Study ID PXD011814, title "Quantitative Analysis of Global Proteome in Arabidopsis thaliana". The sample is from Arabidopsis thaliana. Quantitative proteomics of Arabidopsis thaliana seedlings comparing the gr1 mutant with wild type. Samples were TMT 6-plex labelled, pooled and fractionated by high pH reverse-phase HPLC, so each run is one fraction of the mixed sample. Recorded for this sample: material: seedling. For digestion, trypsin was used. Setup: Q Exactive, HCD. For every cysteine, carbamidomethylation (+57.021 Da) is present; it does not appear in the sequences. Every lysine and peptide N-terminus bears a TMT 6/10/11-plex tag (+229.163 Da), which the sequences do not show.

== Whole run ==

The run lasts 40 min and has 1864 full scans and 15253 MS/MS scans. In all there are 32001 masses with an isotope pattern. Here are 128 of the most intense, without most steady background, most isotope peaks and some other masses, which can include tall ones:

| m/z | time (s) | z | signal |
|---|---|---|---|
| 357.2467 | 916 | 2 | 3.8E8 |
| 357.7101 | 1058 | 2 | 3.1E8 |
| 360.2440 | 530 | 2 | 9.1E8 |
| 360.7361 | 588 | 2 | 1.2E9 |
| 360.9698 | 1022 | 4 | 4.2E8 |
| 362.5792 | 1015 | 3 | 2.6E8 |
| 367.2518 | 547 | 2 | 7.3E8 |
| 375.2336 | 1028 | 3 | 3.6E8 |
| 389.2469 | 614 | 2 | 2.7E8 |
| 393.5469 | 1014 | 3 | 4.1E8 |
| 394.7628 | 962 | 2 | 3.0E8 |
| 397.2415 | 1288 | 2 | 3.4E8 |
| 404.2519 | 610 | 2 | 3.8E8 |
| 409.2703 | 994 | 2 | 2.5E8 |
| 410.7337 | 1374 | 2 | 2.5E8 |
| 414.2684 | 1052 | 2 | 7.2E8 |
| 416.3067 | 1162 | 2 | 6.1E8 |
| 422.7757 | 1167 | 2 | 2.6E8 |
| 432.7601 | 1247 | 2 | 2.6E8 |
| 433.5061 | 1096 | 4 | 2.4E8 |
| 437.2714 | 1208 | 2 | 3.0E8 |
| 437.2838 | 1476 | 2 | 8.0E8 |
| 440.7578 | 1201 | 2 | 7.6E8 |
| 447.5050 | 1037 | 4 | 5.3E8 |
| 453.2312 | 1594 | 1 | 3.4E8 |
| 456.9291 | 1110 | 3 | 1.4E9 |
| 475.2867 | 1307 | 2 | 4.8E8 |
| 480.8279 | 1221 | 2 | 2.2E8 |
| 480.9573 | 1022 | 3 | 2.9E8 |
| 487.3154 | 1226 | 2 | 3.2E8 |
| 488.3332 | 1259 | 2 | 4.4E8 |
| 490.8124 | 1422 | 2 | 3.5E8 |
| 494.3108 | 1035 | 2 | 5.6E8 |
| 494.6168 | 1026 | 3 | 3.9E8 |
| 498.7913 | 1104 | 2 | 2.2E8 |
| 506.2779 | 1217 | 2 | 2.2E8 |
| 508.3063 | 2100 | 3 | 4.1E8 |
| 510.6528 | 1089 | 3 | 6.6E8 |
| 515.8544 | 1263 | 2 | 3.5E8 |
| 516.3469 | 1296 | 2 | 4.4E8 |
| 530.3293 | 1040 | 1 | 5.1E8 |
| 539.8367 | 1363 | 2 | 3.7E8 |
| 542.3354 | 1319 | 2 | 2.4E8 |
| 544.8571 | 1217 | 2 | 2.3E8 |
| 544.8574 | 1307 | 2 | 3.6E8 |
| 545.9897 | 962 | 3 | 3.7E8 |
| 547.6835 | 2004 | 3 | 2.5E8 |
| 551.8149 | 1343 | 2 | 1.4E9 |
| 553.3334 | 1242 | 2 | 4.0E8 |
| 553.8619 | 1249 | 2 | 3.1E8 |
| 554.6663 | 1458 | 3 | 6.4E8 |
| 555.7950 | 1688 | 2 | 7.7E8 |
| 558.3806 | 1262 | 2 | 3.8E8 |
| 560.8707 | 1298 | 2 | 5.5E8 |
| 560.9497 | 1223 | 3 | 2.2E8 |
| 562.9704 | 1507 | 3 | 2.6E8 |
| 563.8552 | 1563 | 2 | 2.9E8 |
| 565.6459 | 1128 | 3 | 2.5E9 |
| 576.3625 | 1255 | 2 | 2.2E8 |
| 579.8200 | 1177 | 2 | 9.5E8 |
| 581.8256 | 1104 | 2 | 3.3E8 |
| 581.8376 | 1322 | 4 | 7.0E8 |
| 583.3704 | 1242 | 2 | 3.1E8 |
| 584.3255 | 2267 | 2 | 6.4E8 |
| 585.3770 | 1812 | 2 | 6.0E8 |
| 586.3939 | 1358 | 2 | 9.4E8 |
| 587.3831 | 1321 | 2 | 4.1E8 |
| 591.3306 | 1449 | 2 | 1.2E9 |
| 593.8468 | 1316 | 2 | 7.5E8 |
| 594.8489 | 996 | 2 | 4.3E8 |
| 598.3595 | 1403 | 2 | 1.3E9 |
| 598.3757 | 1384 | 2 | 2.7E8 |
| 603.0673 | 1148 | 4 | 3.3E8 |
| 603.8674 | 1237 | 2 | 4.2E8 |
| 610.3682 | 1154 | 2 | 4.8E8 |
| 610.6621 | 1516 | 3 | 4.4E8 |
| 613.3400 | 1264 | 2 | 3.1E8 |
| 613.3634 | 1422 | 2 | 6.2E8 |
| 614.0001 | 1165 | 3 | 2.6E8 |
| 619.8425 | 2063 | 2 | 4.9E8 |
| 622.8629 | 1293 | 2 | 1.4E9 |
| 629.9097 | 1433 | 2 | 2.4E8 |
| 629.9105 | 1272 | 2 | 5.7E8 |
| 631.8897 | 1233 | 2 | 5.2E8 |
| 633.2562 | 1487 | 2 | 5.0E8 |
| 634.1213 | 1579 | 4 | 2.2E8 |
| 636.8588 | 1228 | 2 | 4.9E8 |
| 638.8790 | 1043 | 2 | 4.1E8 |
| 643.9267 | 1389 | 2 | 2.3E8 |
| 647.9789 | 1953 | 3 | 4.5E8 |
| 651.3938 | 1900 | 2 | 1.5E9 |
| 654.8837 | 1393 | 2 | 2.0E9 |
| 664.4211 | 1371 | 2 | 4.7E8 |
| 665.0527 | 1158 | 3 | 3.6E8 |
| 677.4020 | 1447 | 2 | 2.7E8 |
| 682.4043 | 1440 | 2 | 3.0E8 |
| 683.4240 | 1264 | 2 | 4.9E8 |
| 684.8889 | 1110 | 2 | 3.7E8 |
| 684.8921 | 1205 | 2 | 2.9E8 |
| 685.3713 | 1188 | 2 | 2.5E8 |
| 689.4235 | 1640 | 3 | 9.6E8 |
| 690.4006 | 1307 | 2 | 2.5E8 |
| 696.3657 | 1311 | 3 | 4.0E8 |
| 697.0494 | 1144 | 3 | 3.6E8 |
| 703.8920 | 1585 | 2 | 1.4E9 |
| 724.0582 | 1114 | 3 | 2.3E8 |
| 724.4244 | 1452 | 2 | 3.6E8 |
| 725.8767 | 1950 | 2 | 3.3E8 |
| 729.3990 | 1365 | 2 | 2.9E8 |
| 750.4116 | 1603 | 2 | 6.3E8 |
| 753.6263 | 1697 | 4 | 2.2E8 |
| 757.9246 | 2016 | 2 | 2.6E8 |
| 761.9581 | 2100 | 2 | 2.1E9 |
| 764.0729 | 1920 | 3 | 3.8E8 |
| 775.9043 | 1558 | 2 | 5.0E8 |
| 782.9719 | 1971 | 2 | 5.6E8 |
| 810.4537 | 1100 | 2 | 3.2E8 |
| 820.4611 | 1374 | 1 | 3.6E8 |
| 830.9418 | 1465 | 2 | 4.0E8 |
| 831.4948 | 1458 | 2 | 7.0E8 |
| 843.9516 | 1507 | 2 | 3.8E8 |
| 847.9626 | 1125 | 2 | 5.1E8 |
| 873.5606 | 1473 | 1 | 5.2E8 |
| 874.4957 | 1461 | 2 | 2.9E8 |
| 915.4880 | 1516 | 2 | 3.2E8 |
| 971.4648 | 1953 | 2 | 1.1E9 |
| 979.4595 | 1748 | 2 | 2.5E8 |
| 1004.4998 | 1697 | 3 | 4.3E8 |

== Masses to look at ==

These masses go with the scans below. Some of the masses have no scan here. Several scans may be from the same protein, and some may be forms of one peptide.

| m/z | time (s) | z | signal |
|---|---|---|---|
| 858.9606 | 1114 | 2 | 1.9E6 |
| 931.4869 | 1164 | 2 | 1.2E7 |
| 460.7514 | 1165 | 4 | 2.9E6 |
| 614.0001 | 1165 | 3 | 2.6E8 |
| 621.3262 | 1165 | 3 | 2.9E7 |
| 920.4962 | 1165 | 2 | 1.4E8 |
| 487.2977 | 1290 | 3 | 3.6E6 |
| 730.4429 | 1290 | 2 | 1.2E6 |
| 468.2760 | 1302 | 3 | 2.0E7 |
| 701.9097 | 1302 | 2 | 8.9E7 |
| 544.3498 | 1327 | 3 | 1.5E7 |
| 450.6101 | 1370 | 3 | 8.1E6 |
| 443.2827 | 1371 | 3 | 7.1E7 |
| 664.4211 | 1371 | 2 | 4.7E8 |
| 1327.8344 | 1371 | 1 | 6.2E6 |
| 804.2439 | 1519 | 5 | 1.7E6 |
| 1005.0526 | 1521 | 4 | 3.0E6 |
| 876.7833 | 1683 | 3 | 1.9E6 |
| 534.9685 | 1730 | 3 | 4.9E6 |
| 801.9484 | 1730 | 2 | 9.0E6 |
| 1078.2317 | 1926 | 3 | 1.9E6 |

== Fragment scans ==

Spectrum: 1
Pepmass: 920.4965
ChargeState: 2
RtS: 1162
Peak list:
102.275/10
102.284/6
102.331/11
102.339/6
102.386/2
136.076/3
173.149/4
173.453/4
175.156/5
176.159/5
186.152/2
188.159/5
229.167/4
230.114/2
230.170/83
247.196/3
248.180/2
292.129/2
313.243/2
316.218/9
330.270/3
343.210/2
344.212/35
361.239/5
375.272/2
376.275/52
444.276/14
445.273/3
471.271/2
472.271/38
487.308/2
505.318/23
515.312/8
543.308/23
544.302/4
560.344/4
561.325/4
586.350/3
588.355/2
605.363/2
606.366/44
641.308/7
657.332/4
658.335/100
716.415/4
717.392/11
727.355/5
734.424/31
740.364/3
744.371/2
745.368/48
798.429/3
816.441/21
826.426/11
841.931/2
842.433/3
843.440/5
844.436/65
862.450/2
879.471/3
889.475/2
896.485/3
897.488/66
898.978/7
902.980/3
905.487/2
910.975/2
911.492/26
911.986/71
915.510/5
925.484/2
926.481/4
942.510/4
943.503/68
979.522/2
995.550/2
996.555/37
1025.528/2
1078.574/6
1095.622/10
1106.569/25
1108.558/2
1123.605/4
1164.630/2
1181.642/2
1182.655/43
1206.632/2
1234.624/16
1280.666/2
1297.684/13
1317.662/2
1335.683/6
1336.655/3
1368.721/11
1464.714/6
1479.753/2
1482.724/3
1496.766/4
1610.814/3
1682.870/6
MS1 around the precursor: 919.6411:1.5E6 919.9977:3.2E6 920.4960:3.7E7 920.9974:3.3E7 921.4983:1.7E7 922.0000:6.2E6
Peak labels:
376.28 y1
505.32 y2
606.37 y3
734.42 y4
897.49 y5
996.56 y6
1095.62 y7
1182.66 y8
1297.68 y9
1368.72 y10
1496.77 y11
344.21 b1
472.27 b2
543.31 b3
658.34 b4
745.37 b5
844.44 b6
943.50 b7
1106.57 b8
1234.62 b9
1335.68 b10
1464.71 b11
487.31 y2-H2O
588.36 y3-H2O
716.42 y4-H2O
717.39 y4-NH3
879.47 y5-H2O
979.52 y6-NH3
1280.67 y9-NH3
1479.75 y11-NH3
641.31 b4-NH3
727.36 b5-H2O
826.43 b6-H2O
925.48 b7-H2O
926.48 b7-NH3
1317.66 b10-H2O
316.22 a1
444.28 a2
515.31 a3
816.44 a6
915.51 a7
1078.57 a8
1206.63 a9
911.49 prec-H2O^2+
911.99 prec-NH3^2+
230.11 internal-QT
292.13 internal-YQ
136.08 imm Y
230.17 tag ion
Proposed sequence: NQADSVVYQTEK
Match probability: 99%

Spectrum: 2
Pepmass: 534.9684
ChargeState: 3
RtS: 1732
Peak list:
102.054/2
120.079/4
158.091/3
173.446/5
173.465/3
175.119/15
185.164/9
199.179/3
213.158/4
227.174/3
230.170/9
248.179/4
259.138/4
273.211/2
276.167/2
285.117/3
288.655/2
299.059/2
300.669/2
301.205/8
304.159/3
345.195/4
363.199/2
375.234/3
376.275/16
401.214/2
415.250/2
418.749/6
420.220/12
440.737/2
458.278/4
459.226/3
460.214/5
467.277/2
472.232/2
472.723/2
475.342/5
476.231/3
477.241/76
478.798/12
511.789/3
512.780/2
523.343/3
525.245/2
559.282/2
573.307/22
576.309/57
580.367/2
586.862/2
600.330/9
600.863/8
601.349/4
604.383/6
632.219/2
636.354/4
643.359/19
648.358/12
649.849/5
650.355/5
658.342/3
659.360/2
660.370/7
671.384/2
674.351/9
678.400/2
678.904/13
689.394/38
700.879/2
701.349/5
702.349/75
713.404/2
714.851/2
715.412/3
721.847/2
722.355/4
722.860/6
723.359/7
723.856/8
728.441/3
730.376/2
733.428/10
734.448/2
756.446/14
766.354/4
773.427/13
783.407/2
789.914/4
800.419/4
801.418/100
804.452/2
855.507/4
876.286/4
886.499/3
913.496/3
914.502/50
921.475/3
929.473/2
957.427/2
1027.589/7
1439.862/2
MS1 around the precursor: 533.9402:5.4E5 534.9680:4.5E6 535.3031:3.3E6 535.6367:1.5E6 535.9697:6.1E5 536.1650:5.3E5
Peak labels:
175.12 y1
276.17 y2
363.20 y3
420.22 y4
477.24 y5
576.31 y6
288.66 y6^2+
689.39 y7
345.20 b1
458.28 b2
573.31 b3
702.35 b4
801.42 b5
914.50 b6
1027.59 b7
158.09 y1-NH3
259.14 y2-NH3
459.23 y5-H2O
460.21 y5-NH3
559.28 y6-NH3
671.38 y7-H2O
783.41 b5-H2O
674.35 a4
773.43 a5
185.16 internal-VI-CO
199.18 internal-IL-CO
213.16 internal-VI
227.17 internal-IL
102.05 imm E
230.17 tag ion
Proposed sequence: DIDEVILVGGSTR
Match probability: 99%

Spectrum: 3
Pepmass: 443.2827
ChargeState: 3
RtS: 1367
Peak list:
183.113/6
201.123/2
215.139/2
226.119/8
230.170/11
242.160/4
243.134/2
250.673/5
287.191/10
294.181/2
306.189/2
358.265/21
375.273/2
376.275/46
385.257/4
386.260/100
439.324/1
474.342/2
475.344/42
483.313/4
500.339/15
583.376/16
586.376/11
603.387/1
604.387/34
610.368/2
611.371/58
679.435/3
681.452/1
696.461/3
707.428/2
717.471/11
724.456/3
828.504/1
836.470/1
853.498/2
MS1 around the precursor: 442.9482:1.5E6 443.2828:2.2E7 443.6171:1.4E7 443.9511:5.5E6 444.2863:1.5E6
Peak labels:
376.28 y1
475.34 y2
604.39 y3
717.47 y4
287.19 b1
386.26 b2
483.31 b3
611.37 b4
724.46 b5
853.50 b6
586.38 y3-H2O
294.18 y3-NH3^2+
828.50 y5-NH3
707.43 b5-NH3
836.47 b6-NH3
358.27 a2
583.38 a4
696.46 a5
215.14 internal-IE-CO
226.12 internal-PQ
243.13 internal-IE
230.17 tag ion
Proposed sequence: GVPQIEVK
Match probability: 99%

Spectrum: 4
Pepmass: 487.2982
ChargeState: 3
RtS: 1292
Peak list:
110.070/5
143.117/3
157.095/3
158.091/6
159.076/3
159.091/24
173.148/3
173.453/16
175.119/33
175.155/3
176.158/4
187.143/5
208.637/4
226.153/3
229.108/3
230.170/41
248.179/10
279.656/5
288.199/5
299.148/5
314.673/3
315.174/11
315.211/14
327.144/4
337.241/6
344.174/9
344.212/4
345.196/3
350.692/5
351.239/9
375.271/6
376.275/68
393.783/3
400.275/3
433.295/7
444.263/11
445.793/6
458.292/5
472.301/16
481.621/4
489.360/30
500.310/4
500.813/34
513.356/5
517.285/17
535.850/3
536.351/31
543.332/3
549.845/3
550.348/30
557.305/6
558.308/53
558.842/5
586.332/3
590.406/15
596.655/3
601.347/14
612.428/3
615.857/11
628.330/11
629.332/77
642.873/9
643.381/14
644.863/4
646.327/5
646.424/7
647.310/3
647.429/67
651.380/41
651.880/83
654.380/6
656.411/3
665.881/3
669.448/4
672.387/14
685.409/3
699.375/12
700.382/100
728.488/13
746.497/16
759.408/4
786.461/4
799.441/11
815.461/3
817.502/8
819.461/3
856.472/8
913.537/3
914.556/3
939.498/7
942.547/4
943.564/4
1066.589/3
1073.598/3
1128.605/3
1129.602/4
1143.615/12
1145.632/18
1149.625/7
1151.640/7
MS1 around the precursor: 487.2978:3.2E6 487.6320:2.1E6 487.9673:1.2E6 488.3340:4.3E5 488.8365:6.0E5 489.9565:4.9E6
Peak labels:
175.12 y1
517.29 y4
646.33 y5
759.41 y6
558.84 y7^2+
344.21 b1
351.24 b2^2+
472.30 b4^2+
500.81 b5^2+
550.35 b6^2+
643.38 b7^2+
158.09 y1-NH3
344.17 y2-NH3
481.62 prec-NH3^3+
159.09 imm W
230.17 tag ion
Proposed sequence: NKLEGVWR
Match probability: 99%

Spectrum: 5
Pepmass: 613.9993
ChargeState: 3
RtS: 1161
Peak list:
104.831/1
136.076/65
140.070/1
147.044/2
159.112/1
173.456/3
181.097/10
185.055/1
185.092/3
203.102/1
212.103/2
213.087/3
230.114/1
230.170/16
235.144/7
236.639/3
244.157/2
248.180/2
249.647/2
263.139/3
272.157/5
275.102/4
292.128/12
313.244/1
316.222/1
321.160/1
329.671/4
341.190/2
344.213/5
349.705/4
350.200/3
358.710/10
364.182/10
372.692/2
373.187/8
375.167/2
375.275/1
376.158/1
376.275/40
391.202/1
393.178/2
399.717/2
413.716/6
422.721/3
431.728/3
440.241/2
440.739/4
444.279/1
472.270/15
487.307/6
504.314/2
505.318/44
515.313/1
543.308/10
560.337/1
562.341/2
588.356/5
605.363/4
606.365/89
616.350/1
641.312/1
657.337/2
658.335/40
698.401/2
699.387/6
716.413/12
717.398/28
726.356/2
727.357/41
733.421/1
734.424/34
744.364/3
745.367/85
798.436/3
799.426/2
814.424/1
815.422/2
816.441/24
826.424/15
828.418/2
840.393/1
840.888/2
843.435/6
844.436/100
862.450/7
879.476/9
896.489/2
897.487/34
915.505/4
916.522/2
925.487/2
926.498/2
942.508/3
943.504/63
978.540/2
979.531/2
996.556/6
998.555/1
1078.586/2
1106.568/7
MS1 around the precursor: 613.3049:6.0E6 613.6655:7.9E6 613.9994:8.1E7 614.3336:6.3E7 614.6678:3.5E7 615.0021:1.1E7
Same neutral mass as scan 1, in a different charge state and at about the same time. Recurring here: scan 1's b7, b8, y1, y2, y3, y4, y5 and y6.
Peak labels:
376.28 y1
505.32 y2
606.37 y3
734.42 y4
897.49 y5
996.56 y6
344.21 b1
472.27 b2
543.31 b3
658.34 b4
745.37 b5
844.44 b6
943.50 b7
1106.57 b8
487.31 y2-H2O
244.16 y2-H2O^2+
588.36 y3-H2O
716.41 y4-H2O
717.40 y4-NH3
358.71 y4-H2O^2+
879.48 y5-H2O
440.24 y5-H2O^2+
440.74 y5-NH3^2+
978.54 y6-H2O
979.53 y6-NH3
641.31 b4-NH3
727.36 b5-H2O
826.42 b6-H2O
925.49 b7-H2O
444.28 a2
515.31 a3
816.44 a6
915.51 a7
212.10 internal-QT-H2O
230.11 internal-QT
235.14 internal-VY-CO
263.14 internal-VY
292.13 internal-YQ
375.17 internal-YQT-H2O
393.18 internal-YQT
136.08 imm Y
230.17 tag ion
926.50 b7-H2O 13C
Proposed sequence: NQADSVVYQTEK
Match probability: 99%

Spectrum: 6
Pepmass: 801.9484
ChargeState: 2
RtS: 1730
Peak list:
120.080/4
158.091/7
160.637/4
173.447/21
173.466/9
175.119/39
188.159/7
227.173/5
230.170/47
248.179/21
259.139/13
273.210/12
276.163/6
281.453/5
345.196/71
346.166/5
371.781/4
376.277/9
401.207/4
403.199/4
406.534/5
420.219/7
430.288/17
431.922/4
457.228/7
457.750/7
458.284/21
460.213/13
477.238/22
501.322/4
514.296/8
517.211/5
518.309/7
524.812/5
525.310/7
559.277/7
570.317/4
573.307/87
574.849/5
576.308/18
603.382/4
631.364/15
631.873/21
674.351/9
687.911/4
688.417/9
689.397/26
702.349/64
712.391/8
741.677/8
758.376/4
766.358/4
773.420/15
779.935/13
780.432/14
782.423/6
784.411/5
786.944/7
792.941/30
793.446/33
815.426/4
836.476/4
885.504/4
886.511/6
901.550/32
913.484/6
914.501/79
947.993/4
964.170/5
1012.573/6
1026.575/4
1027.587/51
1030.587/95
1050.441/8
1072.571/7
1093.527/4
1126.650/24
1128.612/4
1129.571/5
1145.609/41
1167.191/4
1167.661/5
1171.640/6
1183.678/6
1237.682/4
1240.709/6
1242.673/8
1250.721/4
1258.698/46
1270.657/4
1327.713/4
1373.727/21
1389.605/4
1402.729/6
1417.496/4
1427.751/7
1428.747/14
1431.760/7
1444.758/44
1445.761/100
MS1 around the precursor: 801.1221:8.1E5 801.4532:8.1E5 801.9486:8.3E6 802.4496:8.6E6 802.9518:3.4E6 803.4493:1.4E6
Same neutral mass as scan 2, in a different charge state and at about the same time. The peaks in common include that scan's b6, b7, y1, y2, y4, y5, y6 and y7.
Peak labels:
175.12 y1
276.16 y2
420.22 y4
477.24 y5
576.31 y6
689.40 y7
901.55 y9
1030.59 y10
1145.61 y11
1258.70 y12
345.20 b1
458.28 b2
573.31 b3
702.35 b4
914.50 b6
1027.59 b7
1126.65 b8
1183.68 b9
1240.71 b10
1327.71 b11
158.09 y1-NH3
259.14 y2-NH3
346.17 y3-NH3
403.20 y4-NH3
460.21 y5-NH3
559.28 y6-NH3
1012.57 y10-H2O
430.29 a2
674.35 a4
886.51 a6
792.94 prec-H2O^2+
793.45 prec-NH3^2+
227.17 internal-IL
457.23 internal-IDEV
230.17 tag ion
Proposed sequence: DIDEVILVGGSTR
Match probability: 99%

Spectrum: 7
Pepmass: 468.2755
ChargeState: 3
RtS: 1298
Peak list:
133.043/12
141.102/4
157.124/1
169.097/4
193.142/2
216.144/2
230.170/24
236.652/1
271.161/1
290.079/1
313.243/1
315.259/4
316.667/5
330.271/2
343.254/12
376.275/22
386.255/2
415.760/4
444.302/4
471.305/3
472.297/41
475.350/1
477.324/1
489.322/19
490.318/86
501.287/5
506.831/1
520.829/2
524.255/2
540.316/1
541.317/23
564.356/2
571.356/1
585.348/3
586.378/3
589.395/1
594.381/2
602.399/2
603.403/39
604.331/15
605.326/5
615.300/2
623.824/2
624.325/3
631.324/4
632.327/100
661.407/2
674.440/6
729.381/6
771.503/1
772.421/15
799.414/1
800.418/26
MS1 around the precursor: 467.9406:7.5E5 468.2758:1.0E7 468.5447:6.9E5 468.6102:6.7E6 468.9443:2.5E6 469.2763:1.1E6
Peak labels:
376.28 y1
490.32 y2
603.40 y3
674.44 y4
343.25 b1
472.30 b2
632.33 b3
729.38 b4
800.42 b5
586.38 y3-NH3
315.26 a1
444.30 a2
604.33 a3
772.42 a5
141.10 internal-PA-CO
169.10 internal-PA
290.08 internal-EC
133.04 imm C(cam)
230.17 tag ion
Proposed sequence: LECPAINK
Match probability: 99%

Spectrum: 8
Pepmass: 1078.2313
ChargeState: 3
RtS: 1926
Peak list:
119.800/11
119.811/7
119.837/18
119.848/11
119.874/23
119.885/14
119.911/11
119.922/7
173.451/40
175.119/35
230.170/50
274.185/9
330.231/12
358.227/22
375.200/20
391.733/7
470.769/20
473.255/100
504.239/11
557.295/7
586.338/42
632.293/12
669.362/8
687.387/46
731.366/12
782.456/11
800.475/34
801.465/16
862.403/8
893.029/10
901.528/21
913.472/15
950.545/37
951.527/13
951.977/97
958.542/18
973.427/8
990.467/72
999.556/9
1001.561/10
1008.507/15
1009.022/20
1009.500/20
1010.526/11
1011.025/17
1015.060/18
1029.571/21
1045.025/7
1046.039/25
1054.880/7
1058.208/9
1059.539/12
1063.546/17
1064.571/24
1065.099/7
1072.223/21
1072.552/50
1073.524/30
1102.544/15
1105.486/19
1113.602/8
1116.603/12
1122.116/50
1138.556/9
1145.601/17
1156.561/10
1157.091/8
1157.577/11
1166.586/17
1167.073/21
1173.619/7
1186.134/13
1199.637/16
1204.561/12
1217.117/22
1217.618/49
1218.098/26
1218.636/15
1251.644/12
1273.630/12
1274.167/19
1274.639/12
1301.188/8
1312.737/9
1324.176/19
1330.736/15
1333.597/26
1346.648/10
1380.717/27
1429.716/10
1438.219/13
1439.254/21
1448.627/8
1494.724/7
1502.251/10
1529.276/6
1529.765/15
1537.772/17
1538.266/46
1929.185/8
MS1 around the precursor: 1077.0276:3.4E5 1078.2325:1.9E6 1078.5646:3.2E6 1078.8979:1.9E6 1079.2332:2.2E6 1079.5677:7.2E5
Peak labels:
175.12 y1
375.20 y3
504.24 y4
632.29 y5
731.37 y6
862.40 y7
990.47 y8
1105.49 y9
1204.56 y10
1333.60 y11
1448.63 y12
951.98 y14^2+
1008.51 y15^2+
1102.54 y17^2+
1166.59 y19^2+
1217.12 y20^2+
1273.63 y21^2+
1324.18 y22^2+
1380.72 y23^2+
1438.22 y24^2+
358.23 b1
473.26 b2
586.34 b3
687.39 b4
800.48 b5
901.53 b6
958.54 b7
1029.57 b8
1116.60 b9
1330.74 b11
893.03 b13^2+
950.55 b14^2+
1015.06 b15^2+
1122.12 b17^2+
1186.13 b18^2+
1251.64 b19^2+
1301.19 b20^2+
1529.77 b24^2+
973.43 y8-NH3
1157.58 y19-H2O^2+
1429.72 y24-NH3^2+
782.46 b5-H2O
1199.64 b10-H2O
1312.74 b11-H2O
1113.60 b17-NH3^2+
330.23 a1
1072.22 prec-H2O^3+
1072.55 prec-NH3^3+
230.17 tag ion
1217.62 y20^2+ 13C
Proposed sequence: QDITITGASTLPKDEVDQMVQEAER
Match probability: 99%

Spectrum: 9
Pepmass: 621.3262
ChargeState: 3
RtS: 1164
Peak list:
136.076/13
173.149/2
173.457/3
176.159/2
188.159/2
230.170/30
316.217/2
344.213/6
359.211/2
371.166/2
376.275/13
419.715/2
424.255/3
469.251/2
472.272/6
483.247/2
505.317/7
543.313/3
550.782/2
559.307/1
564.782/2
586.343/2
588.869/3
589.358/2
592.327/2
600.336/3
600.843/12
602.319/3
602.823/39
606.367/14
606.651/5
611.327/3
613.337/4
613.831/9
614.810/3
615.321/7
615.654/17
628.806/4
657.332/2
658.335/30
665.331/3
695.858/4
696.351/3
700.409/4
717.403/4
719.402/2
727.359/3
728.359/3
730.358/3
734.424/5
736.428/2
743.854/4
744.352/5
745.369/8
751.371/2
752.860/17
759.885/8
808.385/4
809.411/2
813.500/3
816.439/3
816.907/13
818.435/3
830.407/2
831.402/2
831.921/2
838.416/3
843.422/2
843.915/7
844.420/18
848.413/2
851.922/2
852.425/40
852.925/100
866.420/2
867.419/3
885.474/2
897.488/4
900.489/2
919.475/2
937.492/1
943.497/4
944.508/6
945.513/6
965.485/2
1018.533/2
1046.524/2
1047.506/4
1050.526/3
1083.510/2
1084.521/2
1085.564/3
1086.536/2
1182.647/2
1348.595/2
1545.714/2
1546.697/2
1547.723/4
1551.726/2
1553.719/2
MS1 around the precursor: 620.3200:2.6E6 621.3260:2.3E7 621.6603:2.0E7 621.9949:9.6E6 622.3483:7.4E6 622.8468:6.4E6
Peak labels: -
Proposed sequence: no confident match

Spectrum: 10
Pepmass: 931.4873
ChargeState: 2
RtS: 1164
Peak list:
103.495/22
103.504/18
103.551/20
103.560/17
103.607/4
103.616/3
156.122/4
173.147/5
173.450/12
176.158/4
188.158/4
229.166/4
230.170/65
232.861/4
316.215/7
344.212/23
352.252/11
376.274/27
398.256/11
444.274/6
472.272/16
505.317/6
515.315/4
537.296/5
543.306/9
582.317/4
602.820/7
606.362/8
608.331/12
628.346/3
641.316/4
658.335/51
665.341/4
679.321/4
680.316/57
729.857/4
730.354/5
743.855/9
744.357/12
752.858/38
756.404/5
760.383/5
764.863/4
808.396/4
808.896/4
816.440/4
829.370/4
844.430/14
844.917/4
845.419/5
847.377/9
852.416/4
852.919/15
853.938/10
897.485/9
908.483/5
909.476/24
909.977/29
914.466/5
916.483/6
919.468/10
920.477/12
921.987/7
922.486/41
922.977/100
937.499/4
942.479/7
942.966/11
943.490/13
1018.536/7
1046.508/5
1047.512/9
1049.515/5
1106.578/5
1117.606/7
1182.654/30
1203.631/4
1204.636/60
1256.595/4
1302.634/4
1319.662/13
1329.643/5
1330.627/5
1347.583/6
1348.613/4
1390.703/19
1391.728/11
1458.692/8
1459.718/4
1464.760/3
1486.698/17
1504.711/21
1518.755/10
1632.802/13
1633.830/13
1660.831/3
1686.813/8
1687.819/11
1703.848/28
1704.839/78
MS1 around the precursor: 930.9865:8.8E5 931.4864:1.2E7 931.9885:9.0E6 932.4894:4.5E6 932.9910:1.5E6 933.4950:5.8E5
Peak labels: -
Proposed sequence: unassigned

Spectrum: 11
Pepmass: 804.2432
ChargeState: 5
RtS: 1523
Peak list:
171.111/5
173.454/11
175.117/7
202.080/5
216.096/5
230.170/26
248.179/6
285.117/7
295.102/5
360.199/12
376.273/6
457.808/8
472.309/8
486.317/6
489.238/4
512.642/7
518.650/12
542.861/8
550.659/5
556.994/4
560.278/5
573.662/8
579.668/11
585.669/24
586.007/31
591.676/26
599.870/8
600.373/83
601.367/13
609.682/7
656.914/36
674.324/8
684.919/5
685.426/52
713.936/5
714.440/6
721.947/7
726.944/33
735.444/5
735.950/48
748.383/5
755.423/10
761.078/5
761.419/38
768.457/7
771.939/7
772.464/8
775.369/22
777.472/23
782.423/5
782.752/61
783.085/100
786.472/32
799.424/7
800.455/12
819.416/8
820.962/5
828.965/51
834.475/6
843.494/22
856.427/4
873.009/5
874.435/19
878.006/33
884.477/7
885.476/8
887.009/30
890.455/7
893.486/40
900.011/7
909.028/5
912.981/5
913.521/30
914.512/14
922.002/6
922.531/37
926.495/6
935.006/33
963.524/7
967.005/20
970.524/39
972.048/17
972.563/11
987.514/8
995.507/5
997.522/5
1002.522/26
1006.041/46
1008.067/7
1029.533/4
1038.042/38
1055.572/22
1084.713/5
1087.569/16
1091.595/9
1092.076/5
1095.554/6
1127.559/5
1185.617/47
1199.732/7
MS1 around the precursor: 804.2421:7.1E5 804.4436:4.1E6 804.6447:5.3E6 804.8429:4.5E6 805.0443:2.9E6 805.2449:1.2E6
Peak labels:
175.12 y1
360.20 y3
489.24 y4
560.28 y5
674.32 y6
775.37 y7
874.44 y8
987.51 y9
1185.62 y11
771.94 y12^2+
800.46 y13^2+
828.97 y14^2+
893.49 y15^2+
967.01 y16^2+
1002.52 y17^2+
1038.04 y18^2+
1087.57 y19^2+
457.81 b4^2+
486.32 b5^2+
1084.71 b6
542.86 b6^2+
1199.73 b7
600.37 b7^2+
656.91 b8^2+
685.43 b9^2+
735.95 b10^2+
786.47 b11^2+
843.49 b12^2+
887.01 b13^2+
922.53 b14^2+
856.43 y8-H2O
884.48 y15-H2O^2+
935.01 y16-CH4SO^2+
970.52 y17-CH4SO^2+
1006.04 y18-CH4SO^2+
1029.53 y18-NH3^2+
1055.57 y19-CH4SO^2+
726.94 b10-H2O^2+
777.47 b11-H2O^2+
878.01 b13-H2O^2+
913.52 b14-H2O^2+
171.11 internal-GI
202.08 internal-NS
216.10 internal-TN
472.31 internal-GGK
230.17 tag ion
Proposed sequence: EKVVGIDLGTTNSAVAAM(ox)EGGKPTIVTNAEGQR
Match probability: 99%

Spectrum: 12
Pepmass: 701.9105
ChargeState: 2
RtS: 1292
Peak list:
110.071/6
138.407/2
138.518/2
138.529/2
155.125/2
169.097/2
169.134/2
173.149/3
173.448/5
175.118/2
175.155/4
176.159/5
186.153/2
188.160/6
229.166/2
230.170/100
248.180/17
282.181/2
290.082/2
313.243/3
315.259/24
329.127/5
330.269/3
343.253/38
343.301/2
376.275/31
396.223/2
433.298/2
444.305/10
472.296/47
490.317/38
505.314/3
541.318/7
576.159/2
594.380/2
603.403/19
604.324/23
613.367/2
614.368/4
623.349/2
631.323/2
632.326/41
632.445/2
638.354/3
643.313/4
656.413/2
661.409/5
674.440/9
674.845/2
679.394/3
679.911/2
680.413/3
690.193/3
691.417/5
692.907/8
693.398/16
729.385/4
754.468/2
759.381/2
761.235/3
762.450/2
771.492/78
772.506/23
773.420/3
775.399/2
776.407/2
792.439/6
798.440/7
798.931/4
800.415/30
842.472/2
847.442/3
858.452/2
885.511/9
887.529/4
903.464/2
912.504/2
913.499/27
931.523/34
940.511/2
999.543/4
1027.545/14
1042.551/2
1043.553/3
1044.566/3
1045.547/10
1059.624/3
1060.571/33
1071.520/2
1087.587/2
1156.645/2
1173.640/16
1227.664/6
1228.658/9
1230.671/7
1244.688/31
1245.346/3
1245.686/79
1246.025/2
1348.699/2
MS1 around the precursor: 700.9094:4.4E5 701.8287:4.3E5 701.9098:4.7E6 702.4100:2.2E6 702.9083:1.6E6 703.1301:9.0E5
The same neutral mass as scan 7, at another charge and at about the same time. The peaks in common include scan 7's b2, b3, b4, b5, y1, y2, y3 and y4.
Peak labels:
376.28 y1
490.32 y2
603.40 y3
674.44 y4
771.49 y5
931.52 y6
1060.57 y7
343.25 b1
472.30 b2
632.33 b3
729.39 b4
800.42 b5
913.50 b6
1027.55 b7
754.47 y5-NH3
1042.55 y7-H2O
315.26 a1
444.31 a2
885.51 a6
999.54 a7
692.91 prec-H2O^2+
693.40 prec-NH3^2+
169.10 internal-PA
282.18 internal-PAI
290.08 internal-EC
329.13 internal-CPA
396.22 internal-PAIN
230.17 tag ion
1043.55 y7-H2O 13C
Proposed sequence: LECPAINK
Match probability: 99%

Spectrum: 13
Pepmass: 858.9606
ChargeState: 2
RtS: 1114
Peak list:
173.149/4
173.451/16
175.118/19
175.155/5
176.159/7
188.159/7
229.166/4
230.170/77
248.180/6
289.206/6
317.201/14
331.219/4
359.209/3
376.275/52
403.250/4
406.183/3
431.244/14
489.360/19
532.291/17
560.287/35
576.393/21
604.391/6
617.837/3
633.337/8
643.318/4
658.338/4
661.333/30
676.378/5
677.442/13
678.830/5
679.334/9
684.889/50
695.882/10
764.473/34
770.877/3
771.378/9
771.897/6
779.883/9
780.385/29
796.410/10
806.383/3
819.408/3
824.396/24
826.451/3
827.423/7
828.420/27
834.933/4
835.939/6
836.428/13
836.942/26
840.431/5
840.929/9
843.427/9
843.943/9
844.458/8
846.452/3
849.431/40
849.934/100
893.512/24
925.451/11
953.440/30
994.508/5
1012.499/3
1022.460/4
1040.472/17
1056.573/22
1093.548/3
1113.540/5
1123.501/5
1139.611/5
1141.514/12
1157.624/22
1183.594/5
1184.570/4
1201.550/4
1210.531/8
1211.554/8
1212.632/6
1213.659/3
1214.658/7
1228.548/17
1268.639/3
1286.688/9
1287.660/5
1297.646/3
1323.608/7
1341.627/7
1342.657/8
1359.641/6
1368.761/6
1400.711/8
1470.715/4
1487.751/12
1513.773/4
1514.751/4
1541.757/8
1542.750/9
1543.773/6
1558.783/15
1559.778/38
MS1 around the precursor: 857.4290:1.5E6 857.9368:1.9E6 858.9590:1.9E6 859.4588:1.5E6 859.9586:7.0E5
Peak labels:
376.28 y1
489.36 y2
576.39 y3
677.44 y4
764.47 y5
893.51 y6
1056.57 y7
1157.62 y8
1400.71 y10
317.20 b1
431.24 b2
560.29 b3
661.33 b4
824.40 b5
953.44 b6
1040.47 b7
1141.51 b8
1228.55 b9
1341.63 b10
1139.61 y8-H2O
643.32 b4-H2O
806.38 b5-H2O
1022.46 b7-H2O
1123.50 b8-H2O
1210.53 b9-H2O
289.21 a1
403.25 a2
532.29 a3
633.34 a4
925.45 a6
230.17 tag ion
Proposed sequence: SNETYESTSLK
Match probability: 90%

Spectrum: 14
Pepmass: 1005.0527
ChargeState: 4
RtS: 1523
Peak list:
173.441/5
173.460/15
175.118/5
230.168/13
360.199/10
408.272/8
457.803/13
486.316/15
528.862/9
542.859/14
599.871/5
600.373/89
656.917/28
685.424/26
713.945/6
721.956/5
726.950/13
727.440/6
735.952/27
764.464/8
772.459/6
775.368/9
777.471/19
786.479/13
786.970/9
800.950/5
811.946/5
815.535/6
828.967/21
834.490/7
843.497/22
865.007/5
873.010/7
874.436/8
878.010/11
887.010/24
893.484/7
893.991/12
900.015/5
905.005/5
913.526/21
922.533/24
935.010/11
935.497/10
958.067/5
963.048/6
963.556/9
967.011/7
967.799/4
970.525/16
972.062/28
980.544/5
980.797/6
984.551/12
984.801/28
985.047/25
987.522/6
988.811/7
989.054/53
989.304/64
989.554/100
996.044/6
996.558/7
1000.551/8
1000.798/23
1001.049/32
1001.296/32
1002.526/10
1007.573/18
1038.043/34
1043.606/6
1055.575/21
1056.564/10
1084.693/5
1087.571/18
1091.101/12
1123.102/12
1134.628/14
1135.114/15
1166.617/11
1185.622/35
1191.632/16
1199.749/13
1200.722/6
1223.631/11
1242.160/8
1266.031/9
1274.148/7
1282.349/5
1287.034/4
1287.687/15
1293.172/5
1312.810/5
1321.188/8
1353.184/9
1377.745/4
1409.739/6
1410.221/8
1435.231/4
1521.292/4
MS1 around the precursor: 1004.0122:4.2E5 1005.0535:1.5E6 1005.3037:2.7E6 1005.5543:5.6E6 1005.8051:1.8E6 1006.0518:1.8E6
The same neutral mass as scan 11, in a different charge state and at about the same time. Recurring here: scan 11's y9, y11, y14^2+, y15^2+, y16^2+, y17^2+, y18^2+ and y19^2+.
Peak labels:
175.12 y1
360.20 y3
775.37 y7
874.44 y8
987.52 y9
1185.62 y11
828.97 y14^2+
893.48 y15^2+
967.01 y16^2+
1002.53 y17^2+
1038.04 y18^2+
1087.57 y19^2+
1123.10 y20^2+
1166.62 y21^2+
1223.63 y22^2+
1274.15 y23^2+
1353.18 y25^2+
1409.74 y26^2+
815.54 b3
408.27 b3^2+
457.80 b4^2+
486.32 b5^2+
1084.69 b6
542.86 b6^2+
1199.75 b7
600.37 b7^2+
1312.81 b8
656.92 b8^2+
685.42 b9^2+
735.95 b10^2+
786.48 b11^2+
843.50 b12^2+
887.01 b13^2+
922.53 b14^2+
972.06 b15^2+
1007.57 b16^2+
935.01 y16-CH4SO^2+
970.53 y17-CH4SO^2+
1055.58 y19-CH4SO^2+
1091.10 y20-CH4SO^2+
1191.63 y22-CH4SO^2+
1242.16 y23-CH4SO^2+
1321.19 y25-CH4SO^2+
726.95 b10-H2O^2+
727.44 b10-NH3^2+
777.47 b11-H2O^2+
834.49 b12-H2O^2+
878.01 b13-H2O^2+
913.53 b14-H2O^2+
963.05 b15-H2O^2+
963.56 b15-NH3^2+
989.05 prec-CH4SO^4+
1000.55 prec-H2O^4+
1000.80 prec-NH3^4+
230.17 tag ion
893.99 y15^2+ 13C
989.30 prec-CH4SO^4+ 13C
989.55 prec-CH4SO^4+ 13C2
1001.05 prec-NH3^4+ 13C
1001.30 prec-NH3^4+ 13C2
Proposed sequence: EKVVGIDLGTTNSAVAAM(ox)EGGKPTIVTNAEGQR
Match probability: 98%

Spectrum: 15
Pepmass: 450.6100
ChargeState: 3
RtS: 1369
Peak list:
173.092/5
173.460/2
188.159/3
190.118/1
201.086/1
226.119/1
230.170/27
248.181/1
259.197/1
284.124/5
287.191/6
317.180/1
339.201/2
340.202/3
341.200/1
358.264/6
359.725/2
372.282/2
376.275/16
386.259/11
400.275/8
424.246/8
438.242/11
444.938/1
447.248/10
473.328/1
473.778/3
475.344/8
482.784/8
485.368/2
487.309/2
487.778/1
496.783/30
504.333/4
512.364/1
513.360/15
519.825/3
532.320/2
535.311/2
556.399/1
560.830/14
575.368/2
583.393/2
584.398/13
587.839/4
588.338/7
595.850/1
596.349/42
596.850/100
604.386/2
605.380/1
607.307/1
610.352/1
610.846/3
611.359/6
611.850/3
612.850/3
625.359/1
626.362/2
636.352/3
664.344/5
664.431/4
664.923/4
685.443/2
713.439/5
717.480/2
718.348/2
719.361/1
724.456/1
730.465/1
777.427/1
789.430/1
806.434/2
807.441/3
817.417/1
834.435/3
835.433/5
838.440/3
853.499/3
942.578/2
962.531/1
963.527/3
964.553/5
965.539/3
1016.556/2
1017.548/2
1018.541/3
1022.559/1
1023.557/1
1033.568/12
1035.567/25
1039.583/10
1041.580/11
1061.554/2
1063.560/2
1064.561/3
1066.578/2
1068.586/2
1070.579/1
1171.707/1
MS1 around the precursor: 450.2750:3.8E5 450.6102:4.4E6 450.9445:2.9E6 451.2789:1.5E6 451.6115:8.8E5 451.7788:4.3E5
Peak labels:
376.28 y1
475.34 y2
626.36 y3
964.55 y6
482.78 y6^2+
532.32 y7^2+
287.19 b1
386.26 b2
724.46 b5
473.78 y6-H2O^2+
259.20 a1
358.26 a2
444.94 prec-NH3^3+
230.17 tag ion
Proposed sequence: GVPQIEVK, carrying a sodium ion in place of a proton (+21.982 Da) at an undetermined site
Match probability: 40%

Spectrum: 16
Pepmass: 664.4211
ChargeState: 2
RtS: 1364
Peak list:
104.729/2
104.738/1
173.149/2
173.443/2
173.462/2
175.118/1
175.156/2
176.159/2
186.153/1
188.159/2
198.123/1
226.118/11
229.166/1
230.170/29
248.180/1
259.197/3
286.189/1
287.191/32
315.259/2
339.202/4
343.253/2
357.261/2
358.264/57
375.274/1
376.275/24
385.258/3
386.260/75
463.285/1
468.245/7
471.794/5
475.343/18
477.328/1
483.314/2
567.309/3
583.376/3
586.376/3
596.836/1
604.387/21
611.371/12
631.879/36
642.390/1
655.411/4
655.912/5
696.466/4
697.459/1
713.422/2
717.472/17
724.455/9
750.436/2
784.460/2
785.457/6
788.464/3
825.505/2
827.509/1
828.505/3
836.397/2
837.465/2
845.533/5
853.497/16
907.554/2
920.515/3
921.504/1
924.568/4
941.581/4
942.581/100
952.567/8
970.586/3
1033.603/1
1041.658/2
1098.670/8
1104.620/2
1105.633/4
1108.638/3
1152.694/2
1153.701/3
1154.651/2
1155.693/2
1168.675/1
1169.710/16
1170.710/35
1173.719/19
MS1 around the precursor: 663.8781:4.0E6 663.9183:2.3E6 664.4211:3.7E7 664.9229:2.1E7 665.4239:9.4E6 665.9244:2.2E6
The same neutral mass as scan 3, in a different charge state and at about the same time. The peaks in common include scan 3's b3, b4, b5, b6, y1, y2, y3 and y4.
Peak labels:
376.28 y1
475.34 y2
604.39 y3
717.47 y4
845.53 y5
942.58 y6
471.79 y6^2+
1041.66 y7
287.19 b1
386.26 b2
483.31 b3
611.37 b4
724.46 b5
853.50 b6
952.57 b7
586.38 y3-H2O
828.51 y5-NH3
924.57 y6-H2O
463.29 y6-NH3^2+
259.20 a1
358.26 a2
583.38 a4
825.51 a6
655.41 prec-H2O^2+
655.91 prec-NH3^2+
198.12 internal-PQ-CO
226.12 internal-PQ
339.20 internal-PQI
468.25 internal-PQIE
567.31 internal-PQIEV
230.17 tag ion
Proposed sequence: GVPQIEVK
Match probability: 99%

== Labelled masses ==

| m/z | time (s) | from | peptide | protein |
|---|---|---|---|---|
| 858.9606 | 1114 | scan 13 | SNETYESTSLK | hypothetical protein (A0A7G2F241) |
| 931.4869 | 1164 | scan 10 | unknown | - |
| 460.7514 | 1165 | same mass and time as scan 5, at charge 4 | NQADSVVYQTEK | HSP70-6 (or a close relative) |
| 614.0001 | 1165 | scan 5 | NQADSVVYQTEK | HSP70-6 (or a close relative) |
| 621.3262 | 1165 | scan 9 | unknown | - |
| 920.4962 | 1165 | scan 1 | NQADSVVYQTEK | HSP70-6 (or a close relative) |
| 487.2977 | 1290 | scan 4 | NKLEGVWR | hypothetical protein (A0A7G2F241) |
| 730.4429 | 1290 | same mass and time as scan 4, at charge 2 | NKLEGVWR | hypothetical protein (A0A7G2F241) |
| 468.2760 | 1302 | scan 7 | LECPAINK | HSP70-6 |
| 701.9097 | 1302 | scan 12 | LECPAINK | HSP70-6 |
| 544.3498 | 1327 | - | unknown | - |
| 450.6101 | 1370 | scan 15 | GVPQIEVK, carrying a sodium ion in place of a proton (+21.982 Da) at an undetermined site (only a guess) | HSP70-6 (or a close relative), if the peptide is right |
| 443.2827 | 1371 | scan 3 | GVPQIEVK | HSP70-6 (or a close relative) |
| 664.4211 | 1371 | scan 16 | GVPQIEVK | HSP70-6 (or a close relative) |
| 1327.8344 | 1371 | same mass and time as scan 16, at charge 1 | GVPQIEVK | HSP70-6 (or a close relative) |
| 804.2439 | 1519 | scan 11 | EKVVGIDLGTTNSAVAAM(ox)EGGKPTIVTNAEGQR | HSP70-6 (or a close relative) |
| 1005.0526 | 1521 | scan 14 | EKVVGIDLGTTNSAVAAM(ox)EGGKPTIVTNAEGQR | HSP70-6 (or a close relative) |
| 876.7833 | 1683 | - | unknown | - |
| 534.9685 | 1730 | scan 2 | DIDEVILVGGSTR | HSP70-6 (or a close relative) |
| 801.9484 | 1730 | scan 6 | DIDEVILVGGSTR | HSP70-6 (or a close relative) |
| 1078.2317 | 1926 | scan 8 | QDITITGASTLPKDEVDQMVQEAER | HSP70-6 |

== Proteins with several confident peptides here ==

- Scans 1, 2, 3, 5, 6, 7, 8, 11, 12, 14 and 16: 6 peptides of Heat shock 70 kDa protein 6, chloroplastic (HSP70-6, Q9STW6). These scans cover residues 78-110, 177-184, 404-416, 539-546, 568-592 and 608-619 of its 718 residues. 4 of the peptides could also come from a close relative. Scan 15 may belong here too.
- Scans 4 and 13: 2 peptides of hypothetical protein (AT9943_LOCUS17149, A0A7G2F241). These scans cover residues 387-394 and 958-968 of its 1039 residues.